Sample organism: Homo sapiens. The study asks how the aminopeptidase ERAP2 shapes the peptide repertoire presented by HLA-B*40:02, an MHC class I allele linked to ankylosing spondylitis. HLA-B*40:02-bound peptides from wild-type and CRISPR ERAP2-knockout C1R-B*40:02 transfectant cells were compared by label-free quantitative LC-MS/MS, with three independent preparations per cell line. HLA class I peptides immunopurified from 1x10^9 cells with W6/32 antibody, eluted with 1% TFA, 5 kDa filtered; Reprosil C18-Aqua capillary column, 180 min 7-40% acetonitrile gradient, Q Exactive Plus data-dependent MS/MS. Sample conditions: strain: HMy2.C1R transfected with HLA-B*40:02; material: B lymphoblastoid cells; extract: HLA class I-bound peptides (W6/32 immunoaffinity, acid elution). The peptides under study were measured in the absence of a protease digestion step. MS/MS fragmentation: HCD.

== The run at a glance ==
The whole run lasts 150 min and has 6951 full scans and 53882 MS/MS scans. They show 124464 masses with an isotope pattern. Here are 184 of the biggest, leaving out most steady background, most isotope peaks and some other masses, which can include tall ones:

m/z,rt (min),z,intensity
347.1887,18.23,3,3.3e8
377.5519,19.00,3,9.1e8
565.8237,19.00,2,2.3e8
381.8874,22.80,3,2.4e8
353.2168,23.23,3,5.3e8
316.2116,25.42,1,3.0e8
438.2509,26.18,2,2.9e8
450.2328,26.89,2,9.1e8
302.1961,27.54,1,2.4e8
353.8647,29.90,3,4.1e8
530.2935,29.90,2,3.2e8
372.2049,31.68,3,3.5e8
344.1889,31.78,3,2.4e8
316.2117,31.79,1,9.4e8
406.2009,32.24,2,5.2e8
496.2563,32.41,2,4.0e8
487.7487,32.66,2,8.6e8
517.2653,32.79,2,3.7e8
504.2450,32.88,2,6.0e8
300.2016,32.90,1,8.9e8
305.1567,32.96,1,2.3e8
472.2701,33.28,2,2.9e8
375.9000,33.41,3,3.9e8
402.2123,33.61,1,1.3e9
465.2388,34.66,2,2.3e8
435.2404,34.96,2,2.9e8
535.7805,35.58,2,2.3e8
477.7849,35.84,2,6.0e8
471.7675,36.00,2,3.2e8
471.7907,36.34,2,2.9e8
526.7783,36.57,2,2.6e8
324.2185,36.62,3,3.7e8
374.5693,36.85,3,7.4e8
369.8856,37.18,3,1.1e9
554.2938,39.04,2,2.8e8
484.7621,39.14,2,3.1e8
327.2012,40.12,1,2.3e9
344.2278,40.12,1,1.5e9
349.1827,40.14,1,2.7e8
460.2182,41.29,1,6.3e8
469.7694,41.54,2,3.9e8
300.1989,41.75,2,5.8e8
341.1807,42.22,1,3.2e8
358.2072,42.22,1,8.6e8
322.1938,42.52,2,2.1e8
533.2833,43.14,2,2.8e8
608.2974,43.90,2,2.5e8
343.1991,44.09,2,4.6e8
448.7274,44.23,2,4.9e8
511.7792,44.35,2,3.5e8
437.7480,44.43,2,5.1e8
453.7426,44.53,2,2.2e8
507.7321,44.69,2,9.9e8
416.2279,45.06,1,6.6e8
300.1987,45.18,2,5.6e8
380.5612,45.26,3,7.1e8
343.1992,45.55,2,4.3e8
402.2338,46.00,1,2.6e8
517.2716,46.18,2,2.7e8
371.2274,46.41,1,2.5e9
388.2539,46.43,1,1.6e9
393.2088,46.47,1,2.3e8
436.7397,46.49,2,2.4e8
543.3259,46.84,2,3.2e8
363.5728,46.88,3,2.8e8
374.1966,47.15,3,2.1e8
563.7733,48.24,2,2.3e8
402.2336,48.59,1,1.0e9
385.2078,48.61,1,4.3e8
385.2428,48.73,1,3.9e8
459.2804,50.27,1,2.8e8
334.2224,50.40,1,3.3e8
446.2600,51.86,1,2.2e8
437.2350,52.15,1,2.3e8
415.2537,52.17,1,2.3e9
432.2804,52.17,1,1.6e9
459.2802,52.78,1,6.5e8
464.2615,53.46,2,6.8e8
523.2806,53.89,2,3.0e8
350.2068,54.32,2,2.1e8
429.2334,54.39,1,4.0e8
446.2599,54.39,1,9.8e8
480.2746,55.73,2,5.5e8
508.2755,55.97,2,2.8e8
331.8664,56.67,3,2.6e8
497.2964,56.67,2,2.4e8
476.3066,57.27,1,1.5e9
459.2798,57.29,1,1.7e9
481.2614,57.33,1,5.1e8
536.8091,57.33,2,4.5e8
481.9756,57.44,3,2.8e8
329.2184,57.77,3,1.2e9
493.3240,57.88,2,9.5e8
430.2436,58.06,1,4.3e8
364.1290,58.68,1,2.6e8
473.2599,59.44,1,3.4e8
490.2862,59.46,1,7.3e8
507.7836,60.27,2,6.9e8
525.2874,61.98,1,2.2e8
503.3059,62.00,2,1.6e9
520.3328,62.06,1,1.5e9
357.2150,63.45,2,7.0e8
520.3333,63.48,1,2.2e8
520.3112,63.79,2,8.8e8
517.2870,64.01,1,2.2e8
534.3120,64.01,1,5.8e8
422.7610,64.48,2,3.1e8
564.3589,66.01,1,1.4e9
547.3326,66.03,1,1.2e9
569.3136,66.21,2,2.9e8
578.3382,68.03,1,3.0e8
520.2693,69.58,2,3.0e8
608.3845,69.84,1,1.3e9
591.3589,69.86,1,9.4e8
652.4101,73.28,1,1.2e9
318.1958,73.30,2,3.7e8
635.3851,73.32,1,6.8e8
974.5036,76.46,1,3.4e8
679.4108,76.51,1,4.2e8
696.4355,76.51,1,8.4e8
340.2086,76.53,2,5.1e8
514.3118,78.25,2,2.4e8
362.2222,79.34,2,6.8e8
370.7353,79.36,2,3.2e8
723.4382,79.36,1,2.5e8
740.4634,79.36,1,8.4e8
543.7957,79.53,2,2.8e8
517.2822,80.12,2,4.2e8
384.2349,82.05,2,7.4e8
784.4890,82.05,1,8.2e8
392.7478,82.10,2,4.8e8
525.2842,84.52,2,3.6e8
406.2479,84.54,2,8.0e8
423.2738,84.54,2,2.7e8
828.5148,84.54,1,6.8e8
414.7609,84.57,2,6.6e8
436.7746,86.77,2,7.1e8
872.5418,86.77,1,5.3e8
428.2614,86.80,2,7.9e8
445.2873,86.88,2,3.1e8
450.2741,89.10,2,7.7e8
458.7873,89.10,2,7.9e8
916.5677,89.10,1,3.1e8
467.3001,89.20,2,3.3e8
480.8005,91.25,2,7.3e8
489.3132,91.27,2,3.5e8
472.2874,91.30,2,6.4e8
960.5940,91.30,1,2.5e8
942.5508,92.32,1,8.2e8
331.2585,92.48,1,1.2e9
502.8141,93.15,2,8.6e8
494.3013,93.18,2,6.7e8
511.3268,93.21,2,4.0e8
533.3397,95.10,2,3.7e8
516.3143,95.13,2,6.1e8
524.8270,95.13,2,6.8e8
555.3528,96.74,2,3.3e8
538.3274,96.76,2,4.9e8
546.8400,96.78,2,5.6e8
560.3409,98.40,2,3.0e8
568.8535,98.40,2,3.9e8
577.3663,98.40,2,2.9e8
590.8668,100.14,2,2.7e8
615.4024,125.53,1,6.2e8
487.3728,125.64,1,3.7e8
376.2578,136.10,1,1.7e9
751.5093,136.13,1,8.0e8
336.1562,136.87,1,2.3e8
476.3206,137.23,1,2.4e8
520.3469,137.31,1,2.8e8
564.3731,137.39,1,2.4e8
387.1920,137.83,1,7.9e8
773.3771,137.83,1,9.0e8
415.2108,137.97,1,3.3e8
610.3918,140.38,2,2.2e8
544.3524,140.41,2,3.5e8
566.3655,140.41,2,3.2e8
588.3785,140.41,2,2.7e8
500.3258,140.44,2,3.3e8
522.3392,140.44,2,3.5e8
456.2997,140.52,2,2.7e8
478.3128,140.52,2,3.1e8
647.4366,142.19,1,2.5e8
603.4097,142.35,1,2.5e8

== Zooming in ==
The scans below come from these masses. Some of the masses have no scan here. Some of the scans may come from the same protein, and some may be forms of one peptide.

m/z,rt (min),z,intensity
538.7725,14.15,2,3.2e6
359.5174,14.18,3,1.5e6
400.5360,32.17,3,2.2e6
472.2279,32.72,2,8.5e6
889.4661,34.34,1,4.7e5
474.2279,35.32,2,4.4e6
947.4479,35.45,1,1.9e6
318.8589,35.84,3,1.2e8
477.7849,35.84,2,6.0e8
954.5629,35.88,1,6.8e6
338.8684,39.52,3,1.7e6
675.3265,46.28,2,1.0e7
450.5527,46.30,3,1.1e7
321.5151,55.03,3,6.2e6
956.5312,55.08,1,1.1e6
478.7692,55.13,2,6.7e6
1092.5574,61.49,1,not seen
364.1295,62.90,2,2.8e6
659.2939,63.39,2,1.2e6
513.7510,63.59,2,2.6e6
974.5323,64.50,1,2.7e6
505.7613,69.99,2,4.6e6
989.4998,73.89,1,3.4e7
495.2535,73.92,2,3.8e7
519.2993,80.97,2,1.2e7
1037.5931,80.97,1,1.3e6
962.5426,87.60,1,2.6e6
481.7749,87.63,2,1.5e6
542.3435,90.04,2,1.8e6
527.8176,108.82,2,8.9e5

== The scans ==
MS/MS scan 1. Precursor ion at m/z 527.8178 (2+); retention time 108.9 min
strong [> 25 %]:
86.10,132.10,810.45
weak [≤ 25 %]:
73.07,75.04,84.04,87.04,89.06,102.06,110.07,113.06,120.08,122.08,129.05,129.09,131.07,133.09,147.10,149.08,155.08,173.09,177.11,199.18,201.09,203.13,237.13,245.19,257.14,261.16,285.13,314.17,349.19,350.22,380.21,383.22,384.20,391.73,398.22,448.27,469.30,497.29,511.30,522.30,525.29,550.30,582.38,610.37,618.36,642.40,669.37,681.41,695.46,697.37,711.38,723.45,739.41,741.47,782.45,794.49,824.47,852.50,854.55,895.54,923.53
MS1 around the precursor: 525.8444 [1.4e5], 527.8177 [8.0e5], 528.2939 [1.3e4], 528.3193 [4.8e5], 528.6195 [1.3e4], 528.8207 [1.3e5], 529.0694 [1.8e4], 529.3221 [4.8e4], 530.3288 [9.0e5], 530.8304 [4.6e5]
Peaks accounted for: 132.10 [y1+ +L]; 245.19 [y2+ +L]; 642.40 [y5+ +HFL]; 741.47 [y6+ +V]; 854.55 [y7+ +L]; 201.09 [b2+ +AE]; 314.17 [b3+ +L]; 550.30 [b5+ +VH]; 697.37 [b6+ +F]; 349.19 [b6++]; 810.45 [b7+ +L]; 923.53 [b8+ +L]; 173.09 [a2+]; 522.30 [a5+]; 669.37 [a6+]; 782.45 [a7+]; 895.54 [a8+]; 237.13 [int(VH)]; 257.14 [int(HF-CO)]; 261.16 [int(FL)]; 285.13 [int(HF)]; 350.22 [int(LVH)]; 384.20 [int(VHF)]; 398.22 [int(HFL)]; 497.29 [int(LVHF)]; 511.30 [int(HFLL)]; 84.04 [imm E-H2O]; 86.10 [imm L/I]; 102.06 [imm E]; 110.07 [imm H]; 120.08 [imm F]
ID: AELVHFLLL (prob. 0.99)
From: Melanoma-associated antigen 3 (MAGEA3, P43357) (or a close relative)

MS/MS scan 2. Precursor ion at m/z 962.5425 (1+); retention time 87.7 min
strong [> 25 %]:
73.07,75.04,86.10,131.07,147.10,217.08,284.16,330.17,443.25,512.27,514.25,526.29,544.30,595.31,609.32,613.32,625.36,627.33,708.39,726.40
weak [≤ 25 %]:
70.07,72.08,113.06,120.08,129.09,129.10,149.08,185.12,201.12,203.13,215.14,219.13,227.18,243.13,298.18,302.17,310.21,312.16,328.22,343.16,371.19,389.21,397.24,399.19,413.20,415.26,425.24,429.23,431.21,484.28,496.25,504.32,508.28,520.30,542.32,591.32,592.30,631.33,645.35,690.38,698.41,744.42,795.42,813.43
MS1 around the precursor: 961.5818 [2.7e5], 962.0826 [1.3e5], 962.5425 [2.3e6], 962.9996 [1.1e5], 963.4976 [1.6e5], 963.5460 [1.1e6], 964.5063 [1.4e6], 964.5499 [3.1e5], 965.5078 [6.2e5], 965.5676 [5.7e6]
Peaks accounted for: 219.13 [y2+ +SL]; 520.30 [y5+ +TTV]; 217.08 [b2+ +SE]; 330.17 [b3+ +L]; 443.25 [b4+ +L]; 544.30 [b5+ +T]; 645.35 [b6+ +T]; 744.42 [b7+ +V]; 201.12 [y2-H2O+]; 425.24 [b4-H2O+]; 526.29 [b5-H2O+]; 627.33 [b6-H2O+]; 726.40 [b7-H2O+]; 813.43 [b8-H2O+]; 302.17 [a3+]; 415.26 [a4+]; 310.21 [int(LLT-H2O)]; 328.22 [int(LLT)]; 389.21 [int(TTVS)]; 72.08 [imm V]; 86.10 [imm L/I]
ID: SELLTTVSL (prob. 0.99)
From: General transcription factor 3C polypeptide 1 (GTF3C1, Q12789)

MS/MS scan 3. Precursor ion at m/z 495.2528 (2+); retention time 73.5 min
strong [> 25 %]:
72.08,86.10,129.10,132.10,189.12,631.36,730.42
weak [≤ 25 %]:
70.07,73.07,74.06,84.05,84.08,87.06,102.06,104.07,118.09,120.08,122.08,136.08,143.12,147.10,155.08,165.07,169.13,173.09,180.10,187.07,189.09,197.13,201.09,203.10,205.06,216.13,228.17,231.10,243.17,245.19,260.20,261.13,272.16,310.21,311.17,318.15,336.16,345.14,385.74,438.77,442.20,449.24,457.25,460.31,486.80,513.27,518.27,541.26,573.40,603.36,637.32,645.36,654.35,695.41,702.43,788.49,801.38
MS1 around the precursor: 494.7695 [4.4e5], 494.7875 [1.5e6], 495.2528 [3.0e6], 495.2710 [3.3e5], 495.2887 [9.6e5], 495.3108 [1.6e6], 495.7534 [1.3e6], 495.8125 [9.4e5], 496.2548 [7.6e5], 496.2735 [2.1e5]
Peaks accounted for: 132.10 [y1+ +L]; 189.12 [y2+ +G]; 336.16 [y3+ +M(ox)]; 449.24 [y4+ +I]; 645.36 [y6+ +PV]; 231.10 [b2+ +TE]; 345.14 [b3+ +N]; 442.20 [b4+ +P]; 541.26 [b5+ +V]; 654.35 [b6+ +I]; 801.38 [b7+ +M(ox)]; 272.16 [y3-CH4SO+]; 318.15 [y3-H2O+]; 695.41 [y7-CH4SO+]; 637.32 [b6-NH3+]; 74.06 [a1+]; 203.10 [a2+]; 310.21 [int(PVI)]; 311.17 [int(NPV)]; 457.25 [int(PVIM(ox))]; 70.07 [imm P]; 72.08 [imm V]; 84.05 [imm E-H2O]; 86.10 [imm L/I]; 87.06 [imm N]; 102.06 [imm E]
ID: TENPVIM(ox)GL (prob. 0.99)
From: Probable ATP-dependent RNA helicase DDX6 (DDX6, P26196)

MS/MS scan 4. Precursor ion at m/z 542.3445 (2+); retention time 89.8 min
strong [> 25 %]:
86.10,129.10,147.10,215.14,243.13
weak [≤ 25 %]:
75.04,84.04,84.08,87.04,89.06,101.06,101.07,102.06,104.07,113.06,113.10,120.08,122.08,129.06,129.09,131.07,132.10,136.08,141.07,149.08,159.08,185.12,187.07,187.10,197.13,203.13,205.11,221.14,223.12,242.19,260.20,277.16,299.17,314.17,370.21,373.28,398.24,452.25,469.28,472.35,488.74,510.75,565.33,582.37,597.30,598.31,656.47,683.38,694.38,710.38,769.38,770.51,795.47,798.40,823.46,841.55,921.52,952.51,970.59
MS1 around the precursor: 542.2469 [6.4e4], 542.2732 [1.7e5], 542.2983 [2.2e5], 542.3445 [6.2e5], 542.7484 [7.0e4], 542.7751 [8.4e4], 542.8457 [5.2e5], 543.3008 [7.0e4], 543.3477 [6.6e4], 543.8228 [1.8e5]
Peaks accounted for: 132.10 [y1+ +L]; 260.20 [y2+ +K]; 373.28 [y3+ +L]; 472.35 [y4+ +V]; 656.47 [y6+ +LA]; 841.55 [y8+ +AN]; 970.59 [y9+ +E]; 243.13 [b2+ +LE]; 314.17 [b3+ +A]; 242.19 [y2-H2O+]; 694.38 [b7-NH3+]; 215.14 [a2+]; 299.17 [int(ANL)]; 370.21 [int(ANLA)]; 398.24 [int(NLAV)]; 84.04 [imm E-H2O]; 84.08 [imm K-NH3]; 86.10 [imm L/I]; 102.06 [imm E]
ID: LEANLAVLKL (prob. 0.99)
From: Eukaryotic translation initiation factor 3 subunit K (EIF3K, Q9UBQ5)

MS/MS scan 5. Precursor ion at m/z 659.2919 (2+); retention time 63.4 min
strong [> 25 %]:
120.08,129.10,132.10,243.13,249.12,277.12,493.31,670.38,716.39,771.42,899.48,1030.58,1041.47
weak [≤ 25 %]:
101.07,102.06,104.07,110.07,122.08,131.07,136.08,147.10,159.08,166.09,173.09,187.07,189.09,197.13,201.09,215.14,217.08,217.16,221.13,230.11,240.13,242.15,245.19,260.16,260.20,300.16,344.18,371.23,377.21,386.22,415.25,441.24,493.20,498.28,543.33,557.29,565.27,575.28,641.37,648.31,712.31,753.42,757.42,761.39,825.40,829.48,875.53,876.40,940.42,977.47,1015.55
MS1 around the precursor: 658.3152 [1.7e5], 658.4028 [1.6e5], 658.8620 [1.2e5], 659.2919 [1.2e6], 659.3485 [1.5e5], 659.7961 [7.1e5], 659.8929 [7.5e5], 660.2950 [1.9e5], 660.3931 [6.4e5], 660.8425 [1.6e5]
Peaks accounted for: 166.09 [y1+ +F]; 565.27 [y4+ +RNE]; 712.31 [y5+ +M(ox)]; 825.40 [y6+ +I]; 940.42 [y7+ +D]; 1041.47 [y8+ +T]; 277.12 [b2+ +FE]; 761.39 [y6-CH4SO+]; 977.47 [y8-CH4SO+]; 249.12 [a2+]; 102.06 [imm E]; 120.08 [imm F]
ID: FETDIM(ox)RNEF (prob. 0.99)
From: Pre-mRNA-splicing factor SPF27 (BCAS2, O75934)

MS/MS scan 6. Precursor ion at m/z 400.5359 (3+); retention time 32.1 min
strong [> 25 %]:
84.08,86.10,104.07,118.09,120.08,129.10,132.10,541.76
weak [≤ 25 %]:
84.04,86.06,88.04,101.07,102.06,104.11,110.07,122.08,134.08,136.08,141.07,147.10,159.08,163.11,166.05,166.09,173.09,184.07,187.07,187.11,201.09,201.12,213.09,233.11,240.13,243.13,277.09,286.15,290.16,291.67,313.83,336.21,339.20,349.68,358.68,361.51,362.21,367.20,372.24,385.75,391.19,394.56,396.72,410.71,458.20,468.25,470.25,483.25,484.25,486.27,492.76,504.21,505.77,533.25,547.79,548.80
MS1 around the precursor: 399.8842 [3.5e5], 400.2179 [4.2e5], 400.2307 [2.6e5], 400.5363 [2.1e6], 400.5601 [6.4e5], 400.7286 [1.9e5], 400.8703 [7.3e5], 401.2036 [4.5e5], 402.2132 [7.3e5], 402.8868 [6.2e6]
Peaks accounted for: 118.09 [y1+ +V]; 233.11 [y2+ +D]; 286.15 [b2+ +RE]; 290.16 [b4++ +RH]; 367.20 [b6++ +PG]; 410.71 [b7++ +S]; 484.25 [b8++ +F]; 541.76 [b9++ +D]; 358.68 [b6-NH3++]; 533.25 [b9-NH3++]; 504.21 [int(PGSFD)]; 84.04 [imm E-H2O]; 88.04 [imm D]; 102.06 [imm E]; 110.07 [imm H]; 120.08 [imm F]
ID: RERHPGSFDV (prob. 0.99)
From: Small ribosomal subunit protein eS4, X isoform (RPS4X, P62701) (or a close relative)

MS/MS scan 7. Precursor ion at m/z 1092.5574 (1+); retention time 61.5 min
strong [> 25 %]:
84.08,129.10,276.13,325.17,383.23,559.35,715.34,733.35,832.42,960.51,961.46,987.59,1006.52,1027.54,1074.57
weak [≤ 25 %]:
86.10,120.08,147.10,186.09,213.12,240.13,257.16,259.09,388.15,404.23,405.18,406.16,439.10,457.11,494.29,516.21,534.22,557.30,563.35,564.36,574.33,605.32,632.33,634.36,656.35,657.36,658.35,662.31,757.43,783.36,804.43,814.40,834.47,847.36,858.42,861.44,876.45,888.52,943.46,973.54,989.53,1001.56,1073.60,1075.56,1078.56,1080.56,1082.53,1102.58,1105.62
Peaks accounted for: 559.35 [y5+]; 834.47 [y7+ +FQ]; 259.09 [b2+ +EE]; 406.16 [b3+ +F]; 534.22 [b4+ +Q]; 662.31 [b5+ +K]; 733.35 [b6+ +A]; 832.42 [b7+ +V]; 961.46 [b8+ +E]; 516.21 [b4-H2O+]; 715.34 [b6-H2O+]; 814.40 [b7-H2O+]; 943.46 [b8-H2O+]; 404.23 [int(FQK)]; 405.18 [int(EFQ)]; 84.08 [imm K-NH3]; 86.10 [imm L/I]; 120.08 [imm F]
ID: EEFQKAVEL (prob. 0.99)
From: Cytoskeleton-associated protein 5 (CKAP5, Q14008)

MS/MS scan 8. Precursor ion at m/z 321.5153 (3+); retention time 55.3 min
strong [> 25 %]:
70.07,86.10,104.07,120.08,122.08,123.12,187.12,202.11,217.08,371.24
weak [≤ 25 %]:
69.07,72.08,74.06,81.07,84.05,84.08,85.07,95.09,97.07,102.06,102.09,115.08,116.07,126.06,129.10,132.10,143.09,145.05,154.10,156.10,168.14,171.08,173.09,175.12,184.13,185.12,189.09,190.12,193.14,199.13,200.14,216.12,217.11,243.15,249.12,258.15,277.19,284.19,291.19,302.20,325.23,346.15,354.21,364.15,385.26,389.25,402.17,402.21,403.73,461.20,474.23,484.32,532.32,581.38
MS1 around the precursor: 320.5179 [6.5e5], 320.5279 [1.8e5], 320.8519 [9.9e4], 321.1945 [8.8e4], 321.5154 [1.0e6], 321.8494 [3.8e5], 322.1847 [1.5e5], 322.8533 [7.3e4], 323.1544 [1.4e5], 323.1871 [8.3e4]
Peaks accounted for: 132.10 [y1+ +L]; 389.25 [y3+ +RT]; 217.08 [b2+ +SE]; 364.15 [b3+ +F]; 461.20 [b4+ +P]; 371.24 [y3-H2O+]; 484.32 [y4-H2O+]; 581.38 [y5-H2O+]; 291.19 [y5-H2O++]; 189.09 [a2+]; 258.15 [int(RT)]; 70.07 [imm P]; 74.06 [imm T]; 84.05 [imm E-H2O]; 86.10 [imm L/I]; 102.06 [imm E]; 120.08 [imm F]
ID: SEFPIRTL (prob. 0.95)
From: Cytoskeleton-associated protein 5 (CKAP5, Q14008)

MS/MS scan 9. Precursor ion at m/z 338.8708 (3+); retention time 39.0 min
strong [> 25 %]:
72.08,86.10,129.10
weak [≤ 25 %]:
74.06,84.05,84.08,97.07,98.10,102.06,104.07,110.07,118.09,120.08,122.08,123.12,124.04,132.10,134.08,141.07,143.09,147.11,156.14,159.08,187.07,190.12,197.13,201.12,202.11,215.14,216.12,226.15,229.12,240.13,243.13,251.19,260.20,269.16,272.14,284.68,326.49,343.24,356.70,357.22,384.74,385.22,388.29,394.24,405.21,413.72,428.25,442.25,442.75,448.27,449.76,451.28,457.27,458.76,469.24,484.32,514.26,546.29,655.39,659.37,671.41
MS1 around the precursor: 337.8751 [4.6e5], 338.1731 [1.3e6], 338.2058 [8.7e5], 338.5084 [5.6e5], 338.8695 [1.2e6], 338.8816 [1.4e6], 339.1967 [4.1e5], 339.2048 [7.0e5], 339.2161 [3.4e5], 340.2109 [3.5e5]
Peaks accounted for: -
ID: no reliable match

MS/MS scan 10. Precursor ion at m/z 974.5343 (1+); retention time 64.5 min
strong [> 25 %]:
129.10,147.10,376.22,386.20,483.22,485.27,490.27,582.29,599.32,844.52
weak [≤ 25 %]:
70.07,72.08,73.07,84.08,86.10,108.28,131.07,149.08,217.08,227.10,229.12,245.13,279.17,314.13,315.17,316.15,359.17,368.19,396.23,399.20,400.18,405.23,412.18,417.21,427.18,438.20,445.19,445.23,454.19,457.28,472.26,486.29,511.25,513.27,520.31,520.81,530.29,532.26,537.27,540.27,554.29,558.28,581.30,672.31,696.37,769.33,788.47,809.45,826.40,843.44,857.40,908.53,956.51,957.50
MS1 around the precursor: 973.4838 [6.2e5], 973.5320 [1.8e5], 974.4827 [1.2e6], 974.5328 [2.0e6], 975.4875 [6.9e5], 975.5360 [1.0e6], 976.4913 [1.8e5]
Peaks accounted for: 279.17 [y2+ +FL]; 376.22 [y3+ +P]; 490.27 [y4+ +N]; 788.47 [y7+ +KAV]; 315.17 [b3+ +GEK]; 386.20 [b4+ +A]; 485.27 [b5+ +V]; 599.32 [b6+ +N]; 696.37 [b7+ +P]; 843.44 [b8+ +F]; 472.26 [y4-H2O+]; 368.19 [b4-H2O+]; 581.30 [b6-H2O+]; 582.29 [b6-NH3+]; 457.28 [a5+]; 957.50 [prec-NH3+]; 245.13 [int(PF)]; 359.17 [int(NPF)]; 70.07 [imm P]; 72.08 [imm V]; 84.08 [imm K-NH3]; 86.10 [imm L/I]
ID: GEKAVNPFL (prob. 0.99)
From: Cytoskeleton-associated protein 5 (CKAP5, Q14008)

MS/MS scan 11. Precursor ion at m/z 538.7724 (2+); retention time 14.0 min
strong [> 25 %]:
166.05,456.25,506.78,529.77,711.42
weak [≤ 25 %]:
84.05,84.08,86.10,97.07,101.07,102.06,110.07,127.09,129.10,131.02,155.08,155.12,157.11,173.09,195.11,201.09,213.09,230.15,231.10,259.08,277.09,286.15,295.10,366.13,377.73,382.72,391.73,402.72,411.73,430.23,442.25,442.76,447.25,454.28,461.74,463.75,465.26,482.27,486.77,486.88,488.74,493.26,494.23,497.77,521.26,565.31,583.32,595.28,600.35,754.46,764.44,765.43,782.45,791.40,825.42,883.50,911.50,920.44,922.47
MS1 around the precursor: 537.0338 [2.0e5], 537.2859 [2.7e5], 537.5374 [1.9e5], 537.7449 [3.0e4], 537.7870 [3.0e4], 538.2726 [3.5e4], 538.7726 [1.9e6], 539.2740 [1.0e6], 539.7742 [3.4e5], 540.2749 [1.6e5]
Peaks accounted for: 166.05 [y1+ +M(ox)]; 295.10 [y2+ +E]; 366.13 [y3+ +A]; 494.23 [y4+ +K]; 595.28 [y5+ +T]; 791.40 [y7+ +PV]; 920.44 [y8+ +E]; 286.15 [b2+ +RE]; 482.27 [b4+ +PV]; 583.32 [b5+ +T]; 711.42 [b6+ +K]; 782.45 [b7+ +A]; 391.73 [b7++]; 911.50 [b8+ +E]; 456.25 [b8++]; 231.10 [y2-CH4SO+]; 277.09 [y2-H2O+]; 430.23 [y4-CH4SO+]; 565.31 [b5-H2O+]; 764.44 [b7-H2O+]; 765.43 [b7-NH3+]; 382.72 [b7-H2O++]; 447.25 [b8-H2O++]; 454.28 [a4+]; 754.46 [a7+]; 883.50 [a8+]; 506.78 [prec-CH4SO++]; 529.77 [prec-H2O++]; 173.09 [int(AE-CO)]; 201.09 [int(AE)]; 230.15 [int(TK)]; 84.05 [imm E-H2O]; 84.08 [imm K-NH3]; 102.06 [imm E]
ID: REPVTKAEM(ox) (prob. 0.99)
From: Melanoma-associated antigen 3 (MAGEA3, P43357) (or a close relative)

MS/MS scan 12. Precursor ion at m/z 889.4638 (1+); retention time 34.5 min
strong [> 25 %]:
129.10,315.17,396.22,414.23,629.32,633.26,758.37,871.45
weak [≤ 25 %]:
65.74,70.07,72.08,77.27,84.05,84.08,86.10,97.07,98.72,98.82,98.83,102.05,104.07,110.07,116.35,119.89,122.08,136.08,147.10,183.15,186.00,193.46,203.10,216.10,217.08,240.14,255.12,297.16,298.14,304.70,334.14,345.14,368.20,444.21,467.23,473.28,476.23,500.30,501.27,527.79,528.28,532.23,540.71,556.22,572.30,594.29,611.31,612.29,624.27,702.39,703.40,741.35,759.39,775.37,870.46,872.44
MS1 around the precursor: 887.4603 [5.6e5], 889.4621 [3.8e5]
Peaks accounted for: 476.23 [y4+]; 703.40 [y6+ +KV]; 315.17 [b3+ +GEK]; 414.23 [b4+ +V]; 501.27 [b5+ +S]; 629.32 [b6+ +Q]; 758.37 [b7+ +E]; 396.22 [b4-H2O+]; 611.31 [b6-H2O+]; 612.29 [b6-NH3+]; 741.35 [b7-NH3+]; 871.45 [prec-H2O+]; 872.44 [prec-NH3+]; 216.10 [int(SQ)]; 345.14 [int(SQE)]; 444.21 [int(VSQE)]; 72.08 [imm V]; 84.05 [imm E-H2O]; 84.08 [imm K-NH3]; 86.10 [imm L/I]; 102.05 [imm E]
ID: GEKVSQEL (prob. 0.99)
From: Bcl-2-like protein 13 (BCL2L13, Q9BXK5)

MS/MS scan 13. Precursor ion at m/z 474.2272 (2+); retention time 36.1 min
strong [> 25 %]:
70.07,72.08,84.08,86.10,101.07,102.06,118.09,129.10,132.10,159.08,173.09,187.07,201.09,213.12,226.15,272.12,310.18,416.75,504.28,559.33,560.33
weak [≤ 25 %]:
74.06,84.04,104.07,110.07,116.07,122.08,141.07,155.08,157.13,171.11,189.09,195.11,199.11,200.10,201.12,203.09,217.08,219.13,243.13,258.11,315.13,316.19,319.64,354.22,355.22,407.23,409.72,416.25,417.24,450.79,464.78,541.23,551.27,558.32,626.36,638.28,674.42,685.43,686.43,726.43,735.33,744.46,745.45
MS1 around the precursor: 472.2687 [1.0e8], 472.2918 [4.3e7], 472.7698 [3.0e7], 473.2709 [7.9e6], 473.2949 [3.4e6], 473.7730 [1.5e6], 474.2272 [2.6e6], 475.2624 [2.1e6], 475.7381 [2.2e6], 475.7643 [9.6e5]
Peaks accounted for: 116.07 [y1+ +P]; 213.12 [y2+ +P]; 310.18 [y3+ +P]; 407.23 [y4+ +P]; 504.28 [y5+ +P]; 187.07 [b2+ +GE]; 315.13 [b3+ +Q]; 541.23 [b5+ +EP]; 638.28 [b6+ +P]; 735.33 [b7+ +P]; 195.11 [y2-H2O+]; 159.08 [a2+]; 70.07 [imm P]; 84.04 [imm E-H2O]; 101.07 [imm Q]; 102.06 [imm E]
ID: GEQEPPPPP (prob. 0.99)
From: 26S proteasome non-ATPase regulatory subunit 3 (PSMD3, O43242)

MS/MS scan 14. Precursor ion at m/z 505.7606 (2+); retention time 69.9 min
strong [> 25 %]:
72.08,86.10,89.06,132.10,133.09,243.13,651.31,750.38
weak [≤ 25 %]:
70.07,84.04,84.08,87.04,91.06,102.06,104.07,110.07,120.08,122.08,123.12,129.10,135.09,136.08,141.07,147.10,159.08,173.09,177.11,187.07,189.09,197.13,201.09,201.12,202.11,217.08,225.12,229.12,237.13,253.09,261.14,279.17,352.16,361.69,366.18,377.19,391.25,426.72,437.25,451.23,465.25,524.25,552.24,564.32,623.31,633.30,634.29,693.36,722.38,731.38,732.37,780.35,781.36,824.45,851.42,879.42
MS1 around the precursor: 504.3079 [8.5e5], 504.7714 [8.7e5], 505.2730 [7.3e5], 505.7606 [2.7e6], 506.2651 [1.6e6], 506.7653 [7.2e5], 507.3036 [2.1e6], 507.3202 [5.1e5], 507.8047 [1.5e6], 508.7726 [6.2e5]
Peaks accounted for: 132.10 [y1+ +I]; 261.14 [y2+ +E]; 824.45 [y7+]; 187.07 [b2+ +GE]; 552.24 [b5+ +LDH]; 651.31 [b6+ +V]; 750.38 [b7+ +V]; 879.42 [b8+ +E]; 243.13 [y2-H2O+]; 693.36 [y6-H2O+]; 633.30 [b6-H2O+]; 732.37 [b7-H2O+]; 159.08 [a2+]; 524.25 [a5+]; 623.31 [a6+]; 722.38 [a7+]; 851.42 [a8+]; 201.12 [int(LD-CO)]; 229.12 [int(LD)]; 237.13 [int(HV)]; 253.09 [int(DH)]; 352.16 [int(DHV)]; 366.18 [int(LDH)]; 451.23 [int(DHVV)]; 465.25 [int(LDHV)]; 72.08 [imm V]; 84.04 [imm E-H2O]; 86.10 [imm L/I]; 102.06 [imm E]; 110.07 [imm H]
ID: GELDHVVEI (prob. 0.99)
From: Cell division cycle-associated protein 4 (CDCA4, Q9BXL8)

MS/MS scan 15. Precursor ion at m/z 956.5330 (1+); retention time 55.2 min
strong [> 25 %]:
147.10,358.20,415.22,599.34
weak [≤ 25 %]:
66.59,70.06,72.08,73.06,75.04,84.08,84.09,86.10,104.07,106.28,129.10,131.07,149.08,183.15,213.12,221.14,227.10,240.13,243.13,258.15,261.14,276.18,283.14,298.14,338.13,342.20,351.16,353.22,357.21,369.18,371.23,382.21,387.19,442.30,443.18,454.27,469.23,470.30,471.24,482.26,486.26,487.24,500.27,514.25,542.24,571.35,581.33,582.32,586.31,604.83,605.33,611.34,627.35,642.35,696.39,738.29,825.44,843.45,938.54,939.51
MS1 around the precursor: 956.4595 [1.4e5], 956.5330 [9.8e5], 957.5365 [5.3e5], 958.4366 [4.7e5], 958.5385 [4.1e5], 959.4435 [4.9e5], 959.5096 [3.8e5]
Peaks accounted for: 261.14 [y2+ +EL]; 358.20 [y3+ +P]; 487.24 [y4+ +E]; 586.31 [y5+ +V]; 258.15 [b2+ +KE]; 371.23 [b3+ +I]; 470.30 [b4+ +V]; 599.34 [b5+ +E]; 696.39 [b6+ +P]; 825.44 [b7+ +E]; 243.13 [y2-H2O+]; 469.23 [y4-H2O+]; 581.33 [b5-H2O+]; 582.32 [b5-NH3+]; 442.30 [a4+]; 571.35 [a5+]; 939.51 [prec-NH3+]; 227.10 [int(EP)]; 342.20 [int(EIV)]; 471.24 [int(EIVE)]; 70.06 [imm P]; 72.08 [imm V]; 84.08 [imm K-NH3]; 86.10 [imm L/I]
ID: KEIVEPEL (prob. 0.99)
From: Cytoskeleton-associated protein 5 (CKAP5, Q14008)

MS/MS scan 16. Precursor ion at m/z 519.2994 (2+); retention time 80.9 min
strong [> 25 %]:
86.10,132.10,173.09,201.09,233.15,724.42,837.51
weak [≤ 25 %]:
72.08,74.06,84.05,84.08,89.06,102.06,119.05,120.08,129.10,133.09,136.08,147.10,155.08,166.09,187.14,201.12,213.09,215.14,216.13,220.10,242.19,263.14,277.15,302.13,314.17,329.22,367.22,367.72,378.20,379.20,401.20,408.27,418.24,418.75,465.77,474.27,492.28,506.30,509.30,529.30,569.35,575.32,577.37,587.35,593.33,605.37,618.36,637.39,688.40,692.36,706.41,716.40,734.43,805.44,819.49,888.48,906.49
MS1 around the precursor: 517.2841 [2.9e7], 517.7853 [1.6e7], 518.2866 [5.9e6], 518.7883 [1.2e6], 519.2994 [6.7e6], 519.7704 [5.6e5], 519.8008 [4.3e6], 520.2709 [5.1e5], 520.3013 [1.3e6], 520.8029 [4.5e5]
Peaks accounted for: 132.10 [y1+ +L]; 233.15 [y2+ +T]; 509.30 [y4+ +YL]; 637.39 [y5+ +K]; 724.42 [y6+ +S]; 837.51 [y7+ +I]; 201.09 [b2+ +AE]; 314.17 [b3+ +I]; 401.20 [b4+ +S]; 529.30 [b5+ +K]; 692.36 [b6+ +Y]; 805.44 [b7+ +L]; 906.49 [b8+ +T]; 215.14 [y2-H2O+]; 706.41 [y6-H2O+]; 819.49 [y7-H2O+]; 888.48 [b8-H2O+]; 173.09 [a2+]; 201.12 [int(IS)]; 216.13 [int(SK)]; 277.15 [int(YL)]; 329.22 [int(ISK)]; 378.20 [int(YLT)]; 379.20 [int(SKY)]; 492.28 [int(ISKY)]; 506.30 [int(KYLT)]; 74.06 [imm T]; 84.05 [imm E-H2O]; 84.08 [imm K-NH3]; 86.10 [imm L/I]; 102.06 [imm E]; 136.08 [imm Y]
ID: AEISKYLTL (prob. 0.99)
From: ADP-ribosylation factor-like protein 5B (ARL5B, Q96KC2)

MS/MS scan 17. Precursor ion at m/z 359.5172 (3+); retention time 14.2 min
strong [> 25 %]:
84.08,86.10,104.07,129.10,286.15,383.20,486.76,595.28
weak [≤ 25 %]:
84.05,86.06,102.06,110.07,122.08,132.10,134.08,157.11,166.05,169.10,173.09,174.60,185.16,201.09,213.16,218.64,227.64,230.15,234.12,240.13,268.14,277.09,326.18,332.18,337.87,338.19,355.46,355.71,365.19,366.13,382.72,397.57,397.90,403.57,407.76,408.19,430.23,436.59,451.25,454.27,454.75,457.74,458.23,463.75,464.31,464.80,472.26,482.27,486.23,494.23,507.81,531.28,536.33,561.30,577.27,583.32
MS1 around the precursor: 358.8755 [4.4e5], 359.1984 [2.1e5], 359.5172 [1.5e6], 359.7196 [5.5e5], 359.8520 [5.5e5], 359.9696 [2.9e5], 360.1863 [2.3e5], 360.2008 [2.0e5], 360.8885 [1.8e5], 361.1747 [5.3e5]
Same neutral mass as scan 11, in a different charge state and at about the same time. The peaks in common include scan 11's b2+, b4+, b5+, y1+, y3+, y4+ and y5+.
Peaks accounted for: 166.05 [y1+ +M(ox)]; 366.13 [y3+ +AE]; 494.23 [y4+ +K]; 595.28 [y5+ +T]; 286.15 [b2+ +RE]; 383.20 [b3+ +P]; 482.27 [b4+ +V]; 583.32 [b5+ +T]; 277.09 [y2-H2O+]; 430.23 [y4-CH4SO+]; 531.28 [y5-CH4SO+]; 577.27 [y5-H2O+]; 268.14 [b2-H2O+]; 365.19 [b3-H2O+]; 382.72 [b7-H2O++]; 454.27 [a4+]; 338.19 [prec-CH4SO+++]; 84.05 [imm E-H2O]; 84.08 [imm K-NH3]; 102.06 [imm E]
ID: REPVTKAEM(ox) (prob. 0.99)
From: Melanoma-associated antigen 3 (MAGEA3, P43357) (or a close relative)

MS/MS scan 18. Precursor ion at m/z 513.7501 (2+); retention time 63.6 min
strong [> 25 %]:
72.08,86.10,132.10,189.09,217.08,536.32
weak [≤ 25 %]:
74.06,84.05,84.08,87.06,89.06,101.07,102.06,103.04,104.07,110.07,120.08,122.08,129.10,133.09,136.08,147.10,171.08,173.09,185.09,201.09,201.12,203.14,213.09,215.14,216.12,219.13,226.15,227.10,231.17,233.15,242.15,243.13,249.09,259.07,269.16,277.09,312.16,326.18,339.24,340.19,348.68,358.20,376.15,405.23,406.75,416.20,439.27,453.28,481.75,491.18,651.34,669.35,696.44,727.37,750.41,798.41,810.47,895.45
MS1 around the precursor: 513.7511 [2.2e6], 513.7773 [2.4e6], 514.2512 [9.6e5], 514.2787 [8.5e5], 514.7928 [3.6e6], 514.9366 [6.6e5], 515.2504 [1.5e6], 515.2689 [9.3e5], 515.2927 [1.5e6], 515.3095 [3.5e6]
Peaks accounted for: 132.10 [y1+ +L]; 269.16 [y2+ +H]; 326.18 [y3+ +G]; 439.27 [y4+ +I]; 536.32 [y5+ +P]; 651.34 [y6+ +D]; 750.41 [y7+ +V]; 277.09 [b2+ +M(ox)E]; 376.15 [b3+ +V]; 491.18 [b4+ +D]; 213.09 [b2-CH4SO+]; 259.07 [b2-H2O+]; 312.16 [b3-CH4SO+]; 249.09 [a2+]; 481.75 [prec-CH4SO++]; 72.08 [imm V]; 84.05 [imm E-H2O]; 86.10 [imm L/I]; 102.06 [imm E]; 110.07 [imm H]
ID: M(ox)EVDPIGHL (prob. 0.99)
From: Melanoma-associated antigen 3 (MAGEA3, P43357)

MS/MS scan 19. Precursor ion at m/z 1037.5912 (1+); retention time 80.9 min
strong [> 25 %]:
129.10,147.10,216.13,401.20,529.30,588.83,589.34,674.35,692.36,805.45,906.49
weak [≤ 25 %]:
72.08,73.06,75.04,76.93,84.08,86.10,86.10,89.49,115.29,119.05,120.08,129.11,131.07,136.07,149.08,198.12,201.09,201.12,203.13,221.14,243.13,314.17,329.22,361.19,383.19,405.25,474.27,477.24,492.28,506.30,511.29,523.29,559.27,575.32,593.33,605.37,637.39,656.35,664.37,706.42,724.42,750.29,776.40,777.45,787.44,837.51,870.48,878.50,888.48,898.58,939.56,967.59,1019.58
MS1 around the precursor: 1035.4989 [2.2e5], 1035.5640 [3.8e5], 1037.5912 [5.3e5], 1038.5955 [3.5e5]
Same neutral mass as scan 16, in a different charge state and at about the same time. The peaks in common include that scan's b4+, b5+, b6+, b7+, b8+, y5+, y6+ and y7+.
Peaks accounted for: 637.39 [y5+]; 724.42 [y6+ +S]; 837.51 [y7+ +I]; 201.09 [b2+ +AE]; 314.17 [b3+ +I]; 401.20 [b4+ +S]; 529.30 [b5+ +K]; 692.36 [b6+ +Y]; 805.45 [b7+ +L]; 906.49 [b8+ +T]; 706.42 [y6-H2O+]; 383.19 [b4-H2O+]; 511.29 [b5-H2O+]; 674.35 [b6-H2O+]; 787.44 [b7-H2O+]; 888.48 [b8-H2O+]; 664.37 [a6+]; 777.45 [a7+]; 878.50 [a8+]; 1019.58 [prec-H2O+]; 198.12 [int(SK-H2O)]; 216.13 [int(SK)]; 243.13 [int(EI)]; 329.22 [int(ISK)]; 405.25 [int(KYL)]; 492.28 [int(ISKY)]; 84.08 [imm K-NH3]; 86.10 [imm L/I]; 136.07 [imm Y]
ID: AEISKYLTL (prob. 0.99)
From: ADP-ribosylation factor-like protein 5B (ARL5B, Q96KC2)

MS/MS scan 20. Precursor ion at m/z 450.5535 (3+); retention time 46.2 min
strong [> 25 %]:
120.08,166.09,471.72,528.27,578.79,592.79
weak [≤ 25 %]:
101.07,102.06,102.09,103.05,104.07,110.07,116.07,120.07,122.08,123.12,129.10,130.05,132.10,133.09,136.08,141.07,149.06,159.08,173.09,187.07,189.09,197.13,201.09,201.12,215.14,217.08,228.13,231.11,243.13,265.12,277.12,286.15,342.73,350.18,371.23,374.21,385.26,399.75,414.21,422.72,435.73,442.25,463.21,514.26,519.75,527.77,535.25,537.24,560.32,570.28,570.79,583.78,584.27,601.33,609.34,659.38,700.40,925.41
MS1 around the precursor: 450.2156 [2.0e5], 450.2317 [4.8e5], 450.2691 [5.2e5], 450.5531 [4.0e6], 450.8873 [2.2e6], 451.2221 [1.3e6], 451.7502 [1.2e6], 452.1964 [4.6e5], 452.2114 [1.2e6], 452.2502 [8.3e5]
Peaks accounted for: 166.09 [y1+ +F]; 286.15 [b2+ +RE]; 442.25 [b3+ +R]; 350.18 [b5++ +EQ]; 414.21 [b6++ +Q]; 471.72 [b7++ +D]; 528.27 [b8++ +L]; 592.79 [b9++ +E]; 277.12 [y2-H2O+]; 925.41 [b7-NH3+]; 463.21 [b7-NH3++]; 519.75 [b8-NH3++]; 583.78 [b9-H2O++]; 584.27 [b9-NH3++]; 215.14 [int(LE-CO)]; 243.13 [int(LE)]; 101.07 [imm Q]; 102.06 [imm E]; 120.08 [imm F]
ID: REREQQDLEF (prob. 0.99)
From: 26S proteasome non-ATPase regulatory subunit 3 (PSMD3, O43242)

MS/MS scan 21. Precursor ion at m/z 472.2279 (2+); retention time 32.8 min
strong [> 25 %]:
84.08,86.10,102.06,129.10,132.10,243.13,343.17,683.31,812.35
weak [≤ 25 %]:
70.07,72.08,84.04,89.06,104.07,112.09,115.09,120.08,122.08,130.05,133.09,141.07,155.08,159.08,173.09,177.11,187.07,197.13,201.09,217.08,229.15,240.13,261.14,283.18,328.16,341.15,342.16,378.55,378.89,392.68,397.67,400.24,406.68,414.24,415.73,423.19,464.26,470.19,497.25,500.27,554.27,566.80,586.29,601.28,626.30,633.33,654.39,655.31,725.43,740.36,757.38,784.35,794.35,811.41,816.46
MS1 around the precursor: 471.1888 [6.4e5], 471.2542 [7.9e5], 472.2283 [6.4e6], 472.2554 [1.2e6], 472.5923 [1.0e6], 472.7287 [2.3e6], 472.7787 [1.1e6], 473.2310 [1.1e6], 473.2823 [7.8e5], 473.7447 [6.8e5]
Peaks accounted for: 132.10 [y1+ +L]; 261.14 [y2+ +E]; 601.28 [y6+]; 757.38 [y7+ +R]; 187.07 [b2+ +GE]; 343.17 [b3+ +R]; 497.25 [b5+ +PG]; 554.27 [b6+ +G]; 683.31 [b7+ +E]; 342.16 [b7++]; 812.35 [b8+ +E]; 406.68 [b8++]; 243.13 [y2-H2O+]; 740.36 [y7-NH3+]; 794.35 [b8-H2O+]; 397.67 [b8-H2O++]; 159.08 [a2+]; 655.31 [a7+]; 784.35 [a8+]; 155.08 [int(PG)]; 341.15 [int(PGGE)]; 470.19 [int(PGGEE)]; 70.07 [imm P]; 84.04 [imm E-H2O]; 86.10 [imm L/I]; 102.06 [imm E]; 112.09 [imm R-NH3]
ID: GERPGGEEL (prob. 0.99)
From: rRNA methyltransferase 1, mitochondrial (MRM1, Q6IN84)

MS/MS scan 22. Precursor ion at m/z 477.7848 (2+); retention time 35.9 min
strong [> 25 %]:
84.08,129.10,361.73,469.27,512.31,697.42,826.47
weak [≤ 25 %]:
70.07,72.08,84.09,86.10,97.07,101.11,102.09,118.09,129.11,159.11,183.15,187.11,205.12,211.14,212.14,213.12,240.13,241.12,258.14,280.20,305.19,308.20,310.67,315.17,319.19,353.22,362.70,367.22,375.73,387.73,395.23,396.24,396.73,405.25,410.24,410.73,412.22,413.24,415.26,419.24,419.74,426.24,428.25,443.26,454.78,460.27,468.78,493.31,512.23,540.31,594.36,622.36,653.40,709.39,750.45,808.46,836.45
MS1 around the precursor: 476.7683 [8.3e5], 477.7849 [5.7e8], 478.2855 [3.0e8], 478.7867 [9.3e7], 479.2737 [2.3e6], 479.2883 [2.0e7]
Peaks accounted for: 118.09 [y1+ +V]; 205.12 [y2+ +S]; 415.26 [y4+ +PI]; 512.31 [y5+ +P]; 697.42 [y7+ +GK]; 826.47 [y8+ +E]; 258.14 [b2+ +KE]; 315.17 [b3+ +G]; 443.26 [b4+ +K]; 540.31 [b5+ +P]; 319.19 [b6++ +P]; 750.45 [b7+ +I]; 375.73 [b7++]; 419.24 [b8++ +S]; 187.11 [y2-H2O+]; 808.46 [y8-H2O+]; 240.13 [b2-H2O+]; 241.12 [b2-NH3+]; 426.24 [b4-NH3+]; 310.67 [b6-NH3++]; 367.22 [b7-NH3++]; 410.24 [b8-H2O++]; 410.73 [b8-NH3++]; 101.11 [a1+]; 468.78 [prec-H2O++]; 469.27 [prec-NH3++]; 183.15 [int(PI-CO)]; 211.14 [int(PI)]; 308.20 [int(PPI)]; 395.23 [int(PPIS)]; 412.22 [int(EGKP)]; 70.07 [imm P]; 72.08 [imm V]; 84.08 [imm K-NH3]; 86.10 [imm L/I]
ID: KEGKPPISV (prob. 0.99)
From: AP-1 complex subunit mu-1 (AP1M1, Q9BXS5)

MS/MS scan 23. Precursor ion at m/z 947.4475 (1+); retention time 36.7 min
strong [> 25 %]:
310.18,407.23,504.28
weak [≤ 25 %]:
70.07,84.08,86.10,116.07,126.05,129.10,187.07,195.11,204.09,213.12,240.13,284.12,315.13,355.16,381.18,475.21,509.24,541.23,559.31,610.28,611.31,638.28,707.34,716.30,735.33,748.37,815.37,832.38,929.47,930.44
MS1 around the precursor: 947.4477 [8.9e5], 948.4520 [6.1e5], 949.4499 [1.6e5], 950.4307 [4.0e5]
Same neutral mass as scan 13, in a different charge state. The peaks in common include scan 13's b5+, b6+, b7+, y1+, y2+, y3+, y4+ and y5+.
Peaks accounted for: 116.07 [y1+ +P]; 213.12 [y2+ +P]; 310.18 [y3+ +P]; 407.23 [y4+ +P]; 504.28 [y5+ +P]; 187.07 [b2+ +GE]; 315.13 [b3+ +Q]; 541.23 [b5+ +EP]; 638.28 [b6+ +P]; 735.33 [b7+ +P]; 832.38 [b8+ +P]; 195.11 [y2-H2O+]; 610.28 [a6+]; 707.34 [a7+]; 355.16 [int(QEP)]; 70.07 [imm P]
ID: GEQEPPPPP (prob. 0.99)
From: 26S proteasome non-ATPase regulatory subunit 3 (PSMD3, O43242)

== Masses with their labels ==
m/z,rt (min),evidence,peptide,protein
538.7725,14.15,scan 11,REPVTKAEM(ox),MAGEA3 (or a close relative)
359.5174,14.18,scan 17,REPVTKAEM(ox),MAGEA3 (or a close relative)
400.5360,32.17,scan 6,RERHPGSFDV,RPS4X (or a close relative)
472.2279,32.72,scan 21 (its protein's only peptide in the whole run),GERPGGEEL,MRM1 (rests on one peptide)
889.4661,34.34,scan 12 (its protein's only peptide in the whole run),GEKVSQEL,BCL2L13 (rests on one peptide)
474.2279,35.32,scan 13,GEQEPPPPP,PSMD3
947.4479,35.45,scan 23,GEQEPPPPP,PSMD3
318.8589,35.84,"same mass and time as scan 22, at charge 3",KEGKPPISV,AP1M1
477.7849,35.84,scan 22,KEGKPPISV,AP1M1
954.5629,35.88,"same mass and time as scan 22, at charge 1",KEGKPPISV,AP1M1
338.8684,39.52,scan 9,unknown,-
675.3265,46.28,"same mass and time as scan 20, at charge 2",REREQQDLEF,PSMD3
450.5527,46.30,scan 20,REREQQDLEF,PSMD3
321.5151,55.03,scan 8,SEFPIRTL,CKAP5
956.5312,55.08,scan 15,KEIVEPEL,CKAP5
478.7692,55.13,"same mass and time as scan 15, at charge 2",KEIVEPEL,CKAP5
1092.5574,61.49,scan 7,EEFQKAVEL,CKAP5
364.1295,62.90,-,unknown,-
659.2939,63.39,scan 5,FETDIM(ox)RNEF,BCAS2
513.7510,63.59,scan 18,M(ox)EVDPIGHL,MAGEA3
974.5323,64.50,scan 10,GEKAVNPFL,CKAP5
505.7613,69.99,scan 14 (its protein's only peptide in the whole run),GELDHVVEI,CDCA4 (rests on one peptide)
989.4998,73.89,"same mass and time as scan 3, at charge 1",TENPVIM(ox)GL,DDX6
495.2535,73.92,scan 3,TENPVIM(ox)GL,DDX6
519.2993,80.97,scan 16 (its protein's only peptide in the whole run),AEISKYLTL,ARL5B (rests on one peptide)
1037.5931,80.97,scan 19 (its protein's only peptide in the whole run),AEISKYLTL,ARL5B (rests on one peptide)
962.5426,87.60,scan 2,SELLTTVSL,GTF3C1
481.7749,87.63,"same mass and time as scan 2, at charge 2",SELLTTVSL,GTF3C1
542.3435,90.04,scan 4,LEANLAVLKL,EIF3K
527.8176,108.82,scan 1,AELVHFLLL,MAGEA3 (or a close relative)

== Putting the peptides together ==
- Scans 1, 11, 17 and 18: 3 peptides of Melanoma-associated antigen 3 (MAGEA3, P43357). These scans cover residues 114-122, 127-135 and 167-175 of its 314 residues. 2 of the peptides could also come from a close relative.
- Scans 7, 8, 10 and 15: 4 peptides of Cytoskeleton-associated protein 5 (CKAP5, Q14008). These scans cover residues 471-479, 580-587, 621-629 and 1753-1760 of its 2032 residues.
- Scans 13, 20 and 23: 2 peptides of 26S proteasome non-ATPase regulatory subunit 3 (PSMD3, O43242). These scans cover residues 22-30 and 512-521 of its 534 residues.